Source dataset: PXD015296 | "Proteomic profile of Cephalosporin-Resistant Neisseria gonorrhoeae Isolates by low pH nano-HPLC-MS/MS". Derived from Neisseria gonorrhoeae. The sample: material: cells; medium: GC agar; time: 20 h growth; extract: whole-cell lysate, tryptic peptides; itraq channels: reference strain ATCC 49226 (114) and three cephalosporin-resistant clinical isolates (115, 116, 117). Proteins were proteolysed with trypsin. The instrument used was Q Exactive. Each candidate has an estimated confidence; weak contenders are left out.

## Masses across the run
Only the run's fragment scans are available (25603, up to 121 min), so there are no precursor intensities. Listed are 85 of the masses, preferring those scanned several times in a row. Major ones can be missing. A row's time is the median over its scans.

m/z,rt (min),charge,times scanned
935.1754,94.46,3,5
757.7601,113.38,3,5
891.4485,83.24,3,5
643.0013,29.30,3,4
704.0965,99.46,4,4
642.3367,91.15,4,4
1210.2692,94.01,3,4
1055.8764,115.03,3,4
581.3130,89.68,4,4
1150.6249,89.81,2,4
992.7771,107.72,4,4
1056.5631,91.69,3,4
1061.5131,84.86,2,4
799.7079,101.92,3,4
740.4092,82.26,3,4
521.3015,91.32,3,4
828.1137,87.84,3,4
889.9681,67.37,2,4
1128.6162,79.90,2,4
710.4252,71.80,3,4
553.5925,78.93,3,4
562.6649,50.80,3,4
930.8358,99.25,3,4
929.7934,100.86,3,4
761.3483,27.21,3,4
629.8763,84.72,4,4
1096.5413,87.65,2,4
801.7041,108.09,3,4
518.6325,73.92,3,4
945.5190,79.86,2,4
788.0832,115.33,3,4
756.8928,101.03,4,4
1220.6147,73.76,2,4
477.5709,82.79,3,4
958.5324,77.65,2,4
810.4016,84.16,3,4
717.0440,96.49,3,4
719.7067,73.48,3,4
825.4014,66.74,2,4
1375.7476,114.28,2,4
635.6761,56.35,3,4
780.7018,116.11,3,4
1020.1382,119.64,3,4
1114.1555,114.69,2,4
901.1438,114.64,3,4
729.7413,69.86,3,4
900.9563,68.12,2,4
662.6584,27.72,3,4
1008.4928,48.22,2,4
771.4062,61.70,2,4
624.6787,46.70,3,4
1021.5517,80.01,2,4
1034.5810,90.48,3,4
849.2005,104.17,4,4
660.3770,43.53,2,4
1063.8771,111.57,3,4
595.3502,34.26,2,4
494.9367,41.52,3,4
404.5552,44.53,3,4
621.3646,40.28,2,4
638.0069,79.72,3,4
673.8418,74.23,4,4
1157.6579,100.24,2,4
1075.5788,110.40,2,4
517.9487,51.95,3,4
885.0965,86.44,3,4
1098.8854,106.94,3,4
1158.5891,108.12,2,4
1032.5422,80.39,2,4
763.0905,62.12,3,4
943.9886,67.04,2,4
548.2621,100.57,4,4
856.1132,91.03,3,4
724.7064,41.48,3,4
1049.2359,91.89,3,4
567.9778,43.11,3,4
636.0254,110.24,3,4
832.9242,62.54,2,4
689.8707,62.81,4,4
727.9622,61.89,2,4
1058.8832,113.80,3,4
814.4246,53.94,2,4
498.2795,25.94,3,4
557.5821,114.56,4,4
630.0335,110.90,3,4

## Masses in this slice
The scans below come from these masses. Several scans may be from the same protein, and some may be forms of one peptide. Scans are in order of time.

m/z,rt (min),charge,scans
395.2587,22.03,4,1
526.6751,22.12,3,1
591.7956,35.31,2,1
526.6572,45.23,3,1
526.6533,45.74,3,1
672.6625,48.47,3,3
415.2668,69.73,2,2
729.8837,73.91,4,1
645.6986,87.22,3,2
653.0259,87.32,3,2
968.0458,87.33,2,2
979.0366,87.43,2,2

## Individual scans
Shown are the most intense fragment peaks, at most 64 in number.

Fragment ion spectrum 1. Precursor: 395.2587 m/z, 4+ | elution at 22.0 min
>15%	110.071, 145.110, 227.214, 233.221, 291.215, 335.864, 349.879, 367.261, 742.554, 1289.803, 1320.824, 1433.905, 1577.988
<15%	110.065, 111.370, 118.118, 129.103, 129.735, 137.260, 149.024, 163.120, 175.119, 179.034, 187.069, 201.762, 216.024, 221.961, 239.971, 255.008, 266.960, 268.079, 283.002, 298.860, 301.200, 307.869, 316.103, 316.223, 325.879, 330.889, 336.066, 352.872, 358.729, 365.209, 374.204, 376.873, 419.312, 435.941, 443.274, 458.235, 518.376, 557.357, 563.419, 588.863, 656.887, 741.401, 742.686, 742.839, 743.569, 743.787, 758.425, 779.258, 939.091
Proposed sequence: (itraq4)-IK(itraq4)EGEAVK(itraq4)K(itraq4), 90%
From: Na(+)-translocating NADH-quinone reductase subunit A (nqrA, Q5F6Y0)
Peak identities: 145.110: tag ion, 291.215: y1, 358.729: b4^2, 367.261: y4^2, 563.419: y2, 1320.824: y8

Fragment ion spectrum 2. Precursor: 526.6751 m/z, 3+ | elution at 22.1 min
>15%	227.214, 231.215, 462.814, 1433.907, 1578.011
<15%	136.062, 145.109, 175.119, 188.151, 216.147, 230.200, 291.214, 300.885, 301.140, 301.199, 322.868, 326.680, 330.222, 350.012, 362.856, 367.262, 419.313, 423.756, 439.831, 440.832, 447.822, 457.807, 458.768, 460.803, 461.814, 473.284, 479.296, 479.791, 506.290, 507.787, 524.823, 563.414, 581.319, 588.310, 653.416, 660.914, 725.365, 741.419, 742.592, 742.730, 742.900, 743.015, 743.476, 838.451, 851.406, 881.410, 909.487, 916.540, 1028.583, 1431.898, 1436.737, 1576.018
Same neutral mass as scan 1, in a different charge state and at about the same time. Recurring here: that scan's y1, y2 and y4^2.
Proposed sequence: (itraq4)-IK(itraq4)EGEAVK(itraq4)K(itraq4), 90%
From: Na(+)-translocating NADH-quinone reductase subunit A (nqrA, Q5F6Y0)
Peak identities: 145.109: tag ion, 230.200: a1, 291.214: y1, 330.222: b3^2, 367.262: y4^2, 458.768: b6^2, 524.823: y7^2, 563.414: y2, 660.914: y8^2, 916.540: b6, 1578.011: parent

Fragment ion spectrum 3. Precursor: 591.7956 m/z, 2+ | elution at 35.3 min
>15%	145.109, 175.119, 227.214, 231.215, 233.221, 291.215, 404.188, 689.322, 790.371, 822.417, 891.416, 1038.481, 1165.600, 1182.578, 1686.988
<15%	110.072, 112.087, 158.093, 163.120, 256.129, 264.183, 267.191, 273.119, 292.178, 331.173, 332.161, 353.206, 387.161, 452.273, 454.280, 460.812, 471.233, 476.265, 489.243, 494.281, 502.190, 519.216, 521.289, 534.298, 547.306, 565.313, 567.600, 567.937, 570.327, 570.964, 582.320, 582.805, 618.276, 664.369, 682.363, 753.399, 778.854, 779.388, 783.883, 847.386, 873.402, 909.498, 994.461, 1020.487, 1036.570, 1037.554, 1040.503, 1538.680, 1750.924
Proposed sequence: (itraq4)-FTTAVN(deam)GGDR, 99%
From: Na(+)-translocating NADH-quinone reductase subunit A (nqrA, Q5F6Y0)
Peak identities: 112.087: Imm-R-NH3, 145.109: tag ion, 158.093: y1-NH3, 175.119: y1, 264.183: a1, 273.119: y2-NH3, 292.178: b1, 387.161: y4-NH3, 404.188: y4, 476.265: b3-H2O, 502.190: y5-NH3, 519.216: y5, 565.313: b4, 689.322: y7, 790.371: y8, 873.402: y9-H2O, 891.416: y9

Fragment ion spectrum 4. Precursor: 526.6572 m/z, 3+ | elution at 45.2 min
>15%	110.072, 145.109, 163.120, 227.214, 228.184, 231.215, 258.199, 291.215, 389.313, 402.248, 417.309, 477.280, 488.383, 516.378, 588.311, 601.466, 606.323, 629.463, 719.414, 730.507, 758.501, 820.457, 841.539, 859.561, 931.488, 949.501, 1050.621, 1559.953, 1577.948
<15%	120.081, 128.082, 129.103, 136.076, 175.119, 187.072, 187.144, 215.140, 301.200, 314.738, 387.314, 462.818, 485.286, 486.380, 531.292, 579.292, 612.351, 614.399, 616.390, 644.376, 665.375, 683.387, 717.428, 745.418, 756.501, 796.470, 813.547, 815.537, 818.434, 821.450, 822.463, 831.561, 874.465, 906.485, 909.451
Proposed sequence: (itraq4)-K(itraq4)VLETIEK(itraq4)EG, 90%
From: Na(+)-translocating NADH-quinone reductase subunit A (nqrA, Q5F6Y0)
Peak identities: 145.109: tag ion, 187.072: y2-H2O, 187.144: internal-TI-CO, 215.140: internal-TI, 389.313: a1, 402.248: internal-EK(itraq4), 417.309: b1, 477.280: y3, 488.383: a2, 516.378: b2, 531.292: internal-EK(itraq4)E, 588.311: y4-H2O, 601.466: a3, 606.323: y4, 629.463: b3, 644.376: internal-IEK(itraq4)E, 719.414: y5, 730.507: a4, 758.501: b4, 820.457: y6, 831.561: a5, 841.539: b5-H2O, 859.561: b5, 931.488: y7-H2O, 949.501: y7, 1577.948: parent

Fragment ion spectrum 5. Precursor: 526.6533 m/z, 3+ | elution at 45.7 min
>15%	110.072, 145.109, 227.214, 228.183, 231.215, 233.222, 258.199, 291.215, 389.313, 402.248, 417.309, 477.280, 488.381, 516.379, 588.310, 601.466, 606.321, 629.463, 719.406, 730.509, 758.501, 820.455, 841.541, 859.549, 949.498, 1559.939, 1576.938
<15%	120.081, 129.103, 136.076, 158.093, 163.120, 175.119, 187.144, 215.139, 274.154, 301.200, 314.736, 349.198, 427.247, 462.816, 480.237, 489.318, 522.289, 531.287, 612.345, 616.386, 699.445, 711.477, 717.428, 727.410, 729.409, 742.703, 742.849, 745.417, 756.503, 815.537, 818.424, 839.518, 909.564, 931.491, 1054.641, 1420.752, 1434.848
The same precursor as scan 4. Recurring here: scan 4's b3, b4, b5, y3, y4, y5, y6 and y7.
Proposed sequence: (itraq4)-K(itraq4)VLETIEK(itraq4)EG, 99%
From: Na(+)-translocating NADH-quinone reductase subunit A (nqrA, Q5F6Y0)
Peak identities: 145.109: tag ion, 187.144: internal-TI-CO, 215.139: internal-TI, 389.313: a1, 402.248: internal-EK(itraq4), 417.309: b1, 477.280: y3, 488.381: a2, 516.379: b2, 531.287: internal-EK(itraq4)E, 588.310: y4-H2O, 601.466: a3, 606.321: y4, 629.463: b3, 719.406: y5, 730.509: a4, 758.501: b4, 820.455: y6, 841.541: b5-H2O, 859.549: b5, 931.491: y7-H2O, 949.498: y7

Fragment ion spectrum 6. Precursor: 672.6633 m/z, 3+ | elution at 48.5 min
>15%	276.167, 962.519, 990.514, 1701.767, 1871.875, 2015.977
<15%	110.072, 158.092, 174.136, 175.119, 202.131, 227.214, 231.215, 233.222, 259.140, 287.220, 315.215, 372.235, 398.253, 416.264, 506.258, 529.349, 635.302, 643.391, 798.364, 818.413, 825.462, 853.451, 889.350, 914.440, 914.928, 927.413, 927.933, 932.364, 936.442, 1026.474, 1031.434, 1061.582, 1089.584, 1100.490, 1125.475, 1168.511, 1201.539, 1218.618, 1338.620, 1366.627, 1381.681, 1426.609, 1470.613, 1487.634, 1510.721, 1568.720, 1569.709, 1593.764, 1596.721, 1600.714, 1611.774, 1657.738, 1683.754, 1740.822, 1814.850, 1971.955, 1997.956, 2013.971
Proposed sequence: unassigned

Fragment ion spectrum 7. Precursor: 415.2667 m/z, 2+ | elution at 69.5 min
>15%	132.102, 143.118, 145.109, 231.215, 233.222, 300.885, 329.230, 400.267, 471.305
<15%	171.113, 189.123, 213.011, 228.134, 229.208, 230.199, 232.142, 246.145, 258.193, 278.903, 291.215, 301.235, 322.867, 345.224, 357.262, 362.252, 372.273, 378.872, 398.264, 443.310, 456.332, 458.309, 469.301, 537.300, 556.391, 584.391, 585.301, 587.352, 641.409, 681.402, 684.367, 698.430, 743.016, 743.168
Proposed sequence: (itraq4)-IAAAIGGI, 99%
From: Phosphoglucosamine mutase (glmM, Q5F746)
Peak identities: 132.102: y1, 145.109: tag ion, 171.113: y2-H2O, 189.123: y2, 228.134: y3-H2O, 230.199: a1, 246.145: y3, 258.193: b1, 301.235: a2, 329.230: b2, 372.273: a3, 400.267: b3, 443.310: a4, 471.305: b4, 556.391: a5, 584.391: b5, 641.409: b6, 698.430: b7

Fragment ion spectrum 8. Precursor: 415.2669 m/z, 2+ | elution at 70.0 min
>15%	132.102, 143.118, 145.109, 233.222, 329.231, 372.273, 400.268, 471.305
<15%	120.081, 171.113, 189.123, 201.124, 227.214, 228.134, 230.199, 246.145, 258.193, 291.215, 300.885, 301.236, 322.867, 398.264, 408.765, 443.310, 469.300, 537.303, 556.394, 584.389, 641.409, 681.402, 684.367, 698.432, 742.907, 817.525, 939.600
Same precursor as scan 7. Recurring here: that scan's b3, b4, b5, b6, b7, y1, y2 and y3.
Proposed sequence: (itraq4)-IAAAIGGI, 99%
From: Phosphoglucosamine mutase (glmM, Q5F746)
Peak identities: 132.102: y1, 145.109: tag ion, 171.113: y2-H2O, 189.123: y2, 228.134: y3-H2O, 230.199: a1, 246.145: y3, 258.193: b1, 301.236: a2, 329.231: b2, 372.273: a3, 400.268: b3, 443.310: a4, 471.305: b4, 556.394: a5, 584.389: b5, 641.409: b6, 698.432: b7

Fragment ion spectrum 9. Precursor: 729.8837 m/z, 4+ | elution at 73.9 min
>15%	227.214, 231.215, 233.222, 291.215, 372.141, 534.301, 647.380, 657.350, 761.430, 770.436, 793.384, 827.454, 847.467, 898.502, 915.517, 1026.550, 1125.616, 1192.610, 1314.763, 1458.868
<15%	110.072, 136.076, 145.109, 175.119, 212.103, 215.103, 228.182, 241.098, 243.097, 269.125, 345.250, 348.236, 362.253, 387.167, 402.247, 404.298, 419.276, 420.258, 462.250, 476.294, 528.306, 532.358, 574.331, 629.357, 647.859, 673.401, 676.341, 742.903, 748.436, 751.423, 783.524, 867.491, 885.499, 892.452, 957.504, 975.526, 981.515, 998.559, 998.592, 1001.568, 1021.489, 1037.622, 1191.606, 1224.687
Proposed sequence: (itraq4)-VFHELGAQVVSIGNEPNGYNINEK(itraq4), 99%
From: Phosphoglucosamine mutase (glmM, Q5F746)
Peak identities: 110.072: Imm-H, 136.076: Imm-Y, 145.109: tag ion, 212.103: internal-PN, 269.125: internal-PNG, 291.215: y1, 402.247: y2-H2O, 420.258: y2, 528.306: b3, 534.301: y3, 629.357: a4, 647.380: y4, 657.350: b4, 761.430: y5, 770.436: b5, 827.454: b6, 981.515: y7, 998.559: a8, 1026.550: b8, 1125.616: b9, 1192.610: y9, 1224.687: b10

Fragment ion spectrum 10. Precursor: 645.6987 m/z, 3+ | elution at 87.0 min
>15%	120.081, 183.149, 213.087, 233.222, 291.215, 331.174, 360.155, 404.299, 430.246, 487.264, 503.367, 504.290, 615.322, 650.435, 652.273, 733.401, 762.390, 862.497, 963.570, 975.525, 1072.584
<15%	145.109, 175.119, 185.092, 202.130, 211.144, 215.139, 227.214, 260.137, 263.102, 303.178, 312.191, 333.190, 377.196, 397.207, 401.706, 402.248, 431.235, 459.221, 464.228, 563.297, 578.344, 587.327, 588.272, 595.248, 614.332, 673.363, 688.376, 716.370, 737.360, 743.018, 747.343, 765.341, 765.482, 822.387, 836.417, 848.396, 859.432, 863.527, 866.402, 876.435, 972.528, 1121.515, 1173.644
Proposed sequence: (itraq4)-GEVGQFPITPDFVLK(itraq4), 99%
From: Phosphoglucosamine mutase (glmM, Q5F746)
Peak identities: 120.081: Imm-F, 145.109: tag ion, 183.149: internal-PI-CO, 185.092: internal-PD-CO, 202.130: b1, 211.144: internal-PI, 213.087: internal-PD, 215.139: internal-IT, 263.102: internal-DF, 291.215: y1, 303.178: a2, 312.191: internal-PIT, 331.174: b2, 360.155: internal-PDF, 402.248: a3, 404.299: y2, 430.246: b3, 459.221: internal-PDFV, 487.264: b4, 503.367: y3, 578.344: y9-H2O^2, 587.327: a5, 615.322: b5, 650.435: y4, 762.390: b6, 963.570: y7, 972.528: b8
Further peaks fit a co-eluting peptide: (itraq4)-DTSM(ox)GLTPLEGLVMGTR, charge 3, m/z 646.66; its peaks: 175.119: y1, 333.190: y3, 464.228: y4, 563.297: y5, 595.248: b4, 652.273: b5, 733.401: y7, 866.402: b7, 975.525: y9, 1072.584: y10

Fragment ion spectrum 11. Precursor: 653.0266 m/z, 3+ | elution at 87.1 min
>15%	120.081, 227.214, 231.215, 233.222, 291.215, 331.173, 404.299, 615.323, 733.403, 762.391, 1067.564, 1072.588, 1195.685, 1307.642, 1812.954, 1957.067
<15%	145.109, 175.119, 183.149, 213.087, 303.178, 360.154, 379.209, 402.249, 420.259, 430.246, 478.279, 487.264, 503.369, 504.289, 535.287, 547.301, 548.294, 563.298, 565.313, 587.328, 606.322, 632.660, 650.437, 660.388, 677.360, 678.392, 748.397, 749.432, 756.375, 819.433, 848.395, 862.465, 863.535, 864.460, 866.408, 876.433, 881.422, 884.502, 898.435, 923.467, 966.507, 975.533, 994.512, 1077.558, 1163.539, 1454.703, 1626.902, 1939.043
Relative to scan 10, the neutral mass is about 21.98 Da heavier. The peaks in common include scan 10's b3, b4, b5, b6, y1, y2, y3 and y4.
Proposed sequence: (itraq4)-GEVGQFPITPDFVLK(itraq4) plus a sodium ion in place of a proton (+21.982 Da), site not determined, 90%
From: Phosphoglucosamine mutase (glmM, Q5F746)
Peak identities: 120.081: Imm-F, 145.109: tag ion, 291.215: y1, 303.178: a2, 331.173: b2, 402.249: a3, 404.299: y2, 430.246: b3, 487.264: b4, 503.369: y3, 587.328: a5, 615.323: b5, 650.437: y4, 762.391: b6, 884.502: y6, 1195.685: y9, 1307.642: b11, 1454.703: b12, 1626.902: y13, 1957.067: parent

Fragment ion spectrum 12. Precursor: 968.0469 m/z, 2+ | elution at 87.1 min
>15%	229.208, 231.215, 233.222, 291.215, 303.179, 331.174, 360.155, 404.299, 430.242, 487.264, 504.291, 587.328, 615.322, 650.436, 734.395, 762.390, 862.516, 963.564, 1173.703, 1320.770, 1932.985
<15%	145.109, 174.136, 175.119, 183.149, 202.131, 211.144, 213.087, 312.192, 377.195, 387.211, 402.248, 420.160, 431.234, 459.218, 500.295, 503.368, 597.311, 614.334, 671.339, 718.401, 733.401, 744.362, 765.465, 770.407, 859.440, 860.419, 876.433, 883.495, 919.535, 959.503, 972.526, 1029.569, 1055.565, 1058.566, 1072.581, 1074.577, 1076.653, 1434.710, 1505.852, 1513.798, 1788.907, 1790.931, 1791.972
Same neutral mass as scan 10, at another charge and at about the same time. Shared peaks include scan 10's b5, b6, b8, y1, y2, y3, y4 and y7.
Proposed sequence: (itraq4)-GEVGQFPITPDFVLK(itraq4), 99%
From: Phosphoglucosamine mutase (glmM, Q5F746)
Peak identities: 145.109: tag ion, 174.136: a1, 183.149: internal-PI-CO, 202.131: b1, 211.144: internal-PI, 213.087: internal-PD, 291.215: y1, 303.179: a2, 312.192: internal-PIT, 331.174: b2, 360.155: internal-PDF, 402.248: a3, 404.299: y2, 430.242: b3, 487.264: b4, 503.368: y3, 587.328: a5, 597.311: b5-H2O, 615.322: b5, 650.436: y4, 671.339: internal-PITPDF, 734.395: a6, 762.390: b6, 765.465: y5, 859.440: b7, 862.516: y6, 963.564: y7, 972.526: b8, 1055.565: b9-H2O, 1076.653: y8, 1173.703: y9, 1320.770: y10, 1505.852: y12

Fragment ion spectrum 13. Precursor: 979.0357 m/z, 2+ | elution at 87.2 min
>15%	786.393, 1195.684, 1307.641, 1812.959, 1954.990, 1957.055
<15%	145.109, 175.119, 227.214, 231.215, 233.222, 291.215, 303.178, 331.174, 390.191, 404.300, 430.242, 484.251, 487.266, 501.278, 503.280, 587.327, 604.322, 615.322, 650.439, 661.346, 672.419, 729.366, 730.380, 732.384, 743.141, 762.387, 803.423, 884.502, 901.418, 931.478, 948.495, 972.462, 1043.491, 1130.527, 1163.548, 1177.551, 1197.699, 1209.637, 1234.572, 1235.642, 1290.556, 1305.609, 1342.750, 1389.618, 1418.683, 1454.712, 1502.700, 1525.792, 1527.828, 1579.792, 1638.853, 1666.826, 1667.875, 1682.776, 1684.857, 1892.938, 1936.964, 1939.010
Same neutral mass as scan 11, in a different charge state and at about the same time. Recurring here: that scan's b6, b11, b12, y1, y2, y4, y6 and y9.
Proposed sequence: (itraq4)-GEVGQFPITPDFVLK(itraq4) plus a sodium ion in place of a proton (+21.982 Da), site not determined, 90%
From: Phosphoglucosamine mutase (glmM, Q5F746)
Peak identities: 145.109: tag ion, 291.215: y1, 303.178: a2, 331.174: b2, 404.300: y2, 430.242: b3, 487.266: b4, 587.327: a5, 615.322: b5, 650.439: y4, 762.387: b6, 884.502: y6, 1195.684: y9, 1307.641: b11, 1342.750: y10, 1454.712: b12, 1527.828: y12, 1957.055: parent

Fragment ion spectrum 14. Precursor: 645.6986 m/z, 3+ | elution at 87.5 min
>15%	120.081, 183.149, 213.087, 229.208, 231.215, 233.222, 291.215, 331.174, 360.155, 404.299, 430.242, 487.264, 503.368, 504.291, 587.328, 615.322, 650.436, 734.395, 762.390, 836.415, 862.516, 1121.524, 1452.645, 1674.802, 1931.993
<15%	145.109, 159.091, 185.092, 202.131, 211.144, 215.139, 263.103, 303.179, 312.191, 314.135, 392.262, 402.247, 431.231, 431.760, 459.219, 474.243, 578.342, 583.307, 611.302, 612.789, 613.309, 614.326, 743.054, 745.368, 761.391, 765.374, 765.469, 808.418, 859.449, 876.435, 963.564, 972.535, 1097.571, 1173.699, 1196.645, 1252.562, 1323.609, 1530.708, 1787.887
Same precursor as scan 10. Shared peaks include that scan's b5, b6, b8, y1, y2, y3, y4 and y7.
Proposed sequence: (itraq4)-GEVGQFPITPDFVLK(itraq4), 99%
From: Phosphoglucosamine mutase (glmM, Q5F746)
Peak identities: 120.081: Imm-F, 145.109: tag ion, 183.149: internal-PI-CO, 185.092: internal-PD-CO, 202.131: b1, 211.144: internal-PI, 213.087: internal-PD, 215.139: internal-IT, 263.103: internal-DF, 291.215: y1, 303.179: a2, 312.191: internal-PIT, 314.135: internal-TPD, 331.174: b2, 360.155: internal-PDF, 402.247: a3, 404.299: y2, 430.242: b3, 431.760: y6^2, 487.264: b4, 503.368: y3, 587.328: a5, 615.322: b5, 650.436: y4, 734.395: a6, 745.368: b6-NH3, 762.390: b6, 765.469: y5, 859.449: b7, 862.516: y6, 963.564: y7, 972.535: b8, 1173.699: y9
Further peaks fit a co-eluting peptide: (itraq4)-ANSGHPGAPMGMAEMAETLWTK(itraq4), charge 4, m/z 644.56; its peaks: 392.262: y2, 474.243: b4, 578.342: y3, 611.302: b5, 765.374: b7, 836.415: b8, 1121.524: b11, 1252.562: b12, 1323.609: b13, 1452.645: b14

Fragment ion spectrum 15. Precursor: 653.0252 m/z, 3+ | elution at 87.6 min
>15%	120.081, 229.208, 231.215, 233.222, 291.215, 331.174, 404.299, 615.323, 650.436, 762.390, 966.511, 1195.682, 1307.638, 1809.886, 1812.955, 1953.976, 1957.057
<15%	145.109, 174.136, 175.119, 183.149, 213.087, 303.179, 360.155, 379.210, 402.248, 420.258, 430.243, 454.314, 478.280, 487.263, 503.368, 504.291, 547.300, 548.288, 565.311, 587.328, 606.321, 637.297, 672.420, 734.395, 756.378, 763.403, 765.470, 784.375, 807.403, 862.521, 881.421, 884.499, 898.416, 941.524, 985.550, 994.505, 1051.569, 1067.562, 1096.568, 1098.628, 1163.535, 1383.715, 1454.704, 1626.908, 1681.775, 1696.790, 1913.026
The same neutral mass as scan 13, in a different charge state and at about the same time. Recurring here: that scan's b6, b11, b12, y1, y2, y4, y6 and y9.
Proposed sequence: (itraq4)-GEVGQFPITPDFVLK(itraq4) and a sodium ion in place of a proton (+21.982 Da), position not fixed by the fragments, 90%
From: Phosphoglucosamine mutase (glmM, Q5F746)
Peak identities: 120.081: Imm-F, 145.109: tag ion, 174.136: a1, 291.215: y1, 303.179: a2, 331.174: b2, 402.248: a3, 404.299: y2, 430.243: b3, 487.263: b4, 503.368: y3, 587.328: a5, 615.323: b5, 650.436: y4, 734.395: a6, 762.390: b6, 884.499: y6, 985.550: y7, 1098.628: y8, 1195.682: y9, 1307.638: b11, 1454.704: b12, 1626.908: y13, 1957.057: parent

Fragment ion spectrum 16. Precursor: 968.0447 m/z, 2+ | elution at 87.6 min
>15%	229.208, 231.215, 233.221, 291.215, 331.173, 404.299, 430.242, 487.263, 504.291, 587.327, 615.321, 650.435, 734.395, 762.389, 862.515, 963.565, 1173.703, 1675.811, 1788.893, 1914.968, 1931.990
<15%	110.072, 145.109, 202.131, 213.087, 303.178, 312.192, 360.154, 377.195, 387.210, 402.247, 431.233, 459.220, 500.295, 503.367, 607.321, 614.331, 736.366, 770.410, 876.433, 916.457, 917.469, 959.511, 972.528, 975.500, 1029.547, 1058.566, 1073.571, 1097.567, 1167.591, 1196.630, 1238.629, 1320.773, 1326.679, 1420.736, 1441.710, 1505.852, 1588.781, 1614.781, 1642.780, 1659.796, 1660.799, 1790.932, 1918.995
Same neutral mass as scan 10, at another charge. The peaks in common include scan 10's b5, b6, b8, y1, y2, y3, y4 and y7.
Proposed sequence: (itraq4)-GEVGQFPITPDFVLK(itraq4), 99%
From: Phosphoglucosamine mutase (glmM, Q5F746)
Peak identities: 145.109: tag ion, 202.131: b1, 213.087: internal-PD, 291.215: y1, 303.178: a2, 312.192: internal-PIT, 331.173: b2, 360.154: internal-PDF, 402.247: a3, 404.299: y2, 430.242: b3, 487.263: b4, 503.367: y3, 587.327: a5, 615.321: b5, 650.435: y4, 734.395: a6, 762.389: b6, 862.515: y6, 963.565: y7, 972.528: b8, 1073.571: b9, 1173.703: y9, 1320.773: y10, 1505.852: y12

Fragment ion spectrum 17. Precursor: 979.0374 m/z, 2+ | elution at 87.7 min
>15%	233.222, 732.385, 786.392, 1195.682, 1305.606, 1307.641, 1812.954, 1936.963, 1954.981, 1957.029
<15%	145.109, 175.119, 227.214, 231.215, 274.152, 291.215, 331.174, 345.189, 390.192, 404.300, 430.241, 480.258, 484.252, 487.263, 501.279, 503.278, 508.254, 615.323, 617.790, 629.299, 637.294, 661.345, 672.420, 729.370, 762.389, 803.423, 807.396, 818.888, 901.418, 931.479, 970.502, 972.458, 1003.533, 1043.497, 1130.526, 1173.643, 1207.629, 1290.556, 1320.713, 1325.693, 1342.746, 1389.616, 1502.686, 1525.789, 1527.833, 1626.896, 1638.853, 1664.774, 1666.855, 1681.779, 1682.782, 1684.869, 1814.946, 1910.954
Same neutral mass as scan 11, at another charge. The peaks in common include scan 11's b4, b5, b6, b11, y1, y2, y9 and y13.
Proposed sequence: (itraq4)-GEVGQFPITPDFVLK(itraq4) + a sodium ion in place of a proton (+21.982 Da) (site open), 90%
From: Phosphoglucosamine mutase (glmM, Q5F746)
Peak identities: 145.109: tag ion, 291.215: y1, 331.174: b2, 404.300: y2, 430.241: b3, 487.263: b4, 615.323: b5, 762.389: b6, 1195.682: y9, 1307.641: b11, 1342.746: y10, 1527.833: y12, 1626.896: y13, 1638.853: a14, 1666.855: b14

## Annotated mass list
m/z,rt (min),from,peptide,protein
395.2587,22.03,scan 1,(itraq4)-IK(itraq4)EGEAVK(itraq4)K(itraq4),nqrA
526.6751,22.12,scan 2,(itraq4)-IK(itraq4)EGEAVK(itraq4)K(itraq4),nqrA
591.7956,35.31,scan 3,(itraq4)-FTTAVN(deam)GGDR,nqrA
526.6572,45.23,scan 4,(itraq4)-K(itraq4)VLETIEK(itraq4)EG,nqrA
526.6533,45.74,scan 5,(itraq4)-K(itraq4)VLETIEK(itraq4)EG,nqrA
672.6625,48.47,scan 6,unknown,-
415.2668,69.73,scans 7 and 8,(itraq4)-IAAAIGGI,glmM
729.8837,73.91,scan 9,(itraq4)-VFHELGAQVVSIGNEPNGYNINEK(itraq4),glmM
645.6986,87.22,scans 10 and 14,(itraq4)-GEVGQFPITPDFVLK(itraq4),glmM
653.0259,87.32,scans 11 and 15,"(itraq4)-GEVGQFPITPDFVLK(itraq4), carrying a sodium ion in place of a proton (+21.982 Da) at an undetermined site",glmM
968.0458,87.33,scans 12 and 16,(itraq4)-GEVGQFPITPDFVLK(itraq4),glmM
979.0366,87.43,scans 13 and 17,"(itraq4)-GEVGQFPITPDFVLK(itraq4) plus a sodium ion in place of a proton (+21.982 Da), site not determined",glmM

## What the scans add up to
- Scans 1, 2, 3, 4 and 5: 3 peptides of Na(+)-translocating NADH-quinone reductase subunit A (nqrA, Q5F6Y0). These scans cover residues 45-53, 364-373 and 438-447 of its 447 residues.
- Scans 7, 8, 9, 10, 11, 12, 13, 14, 15, 16 and 17: 3 peptides of Phosphoglucosamine mutase (glmM, Q5F746). These scans cover residues 13-27, 195-218 and 437-444 of its 444 residues.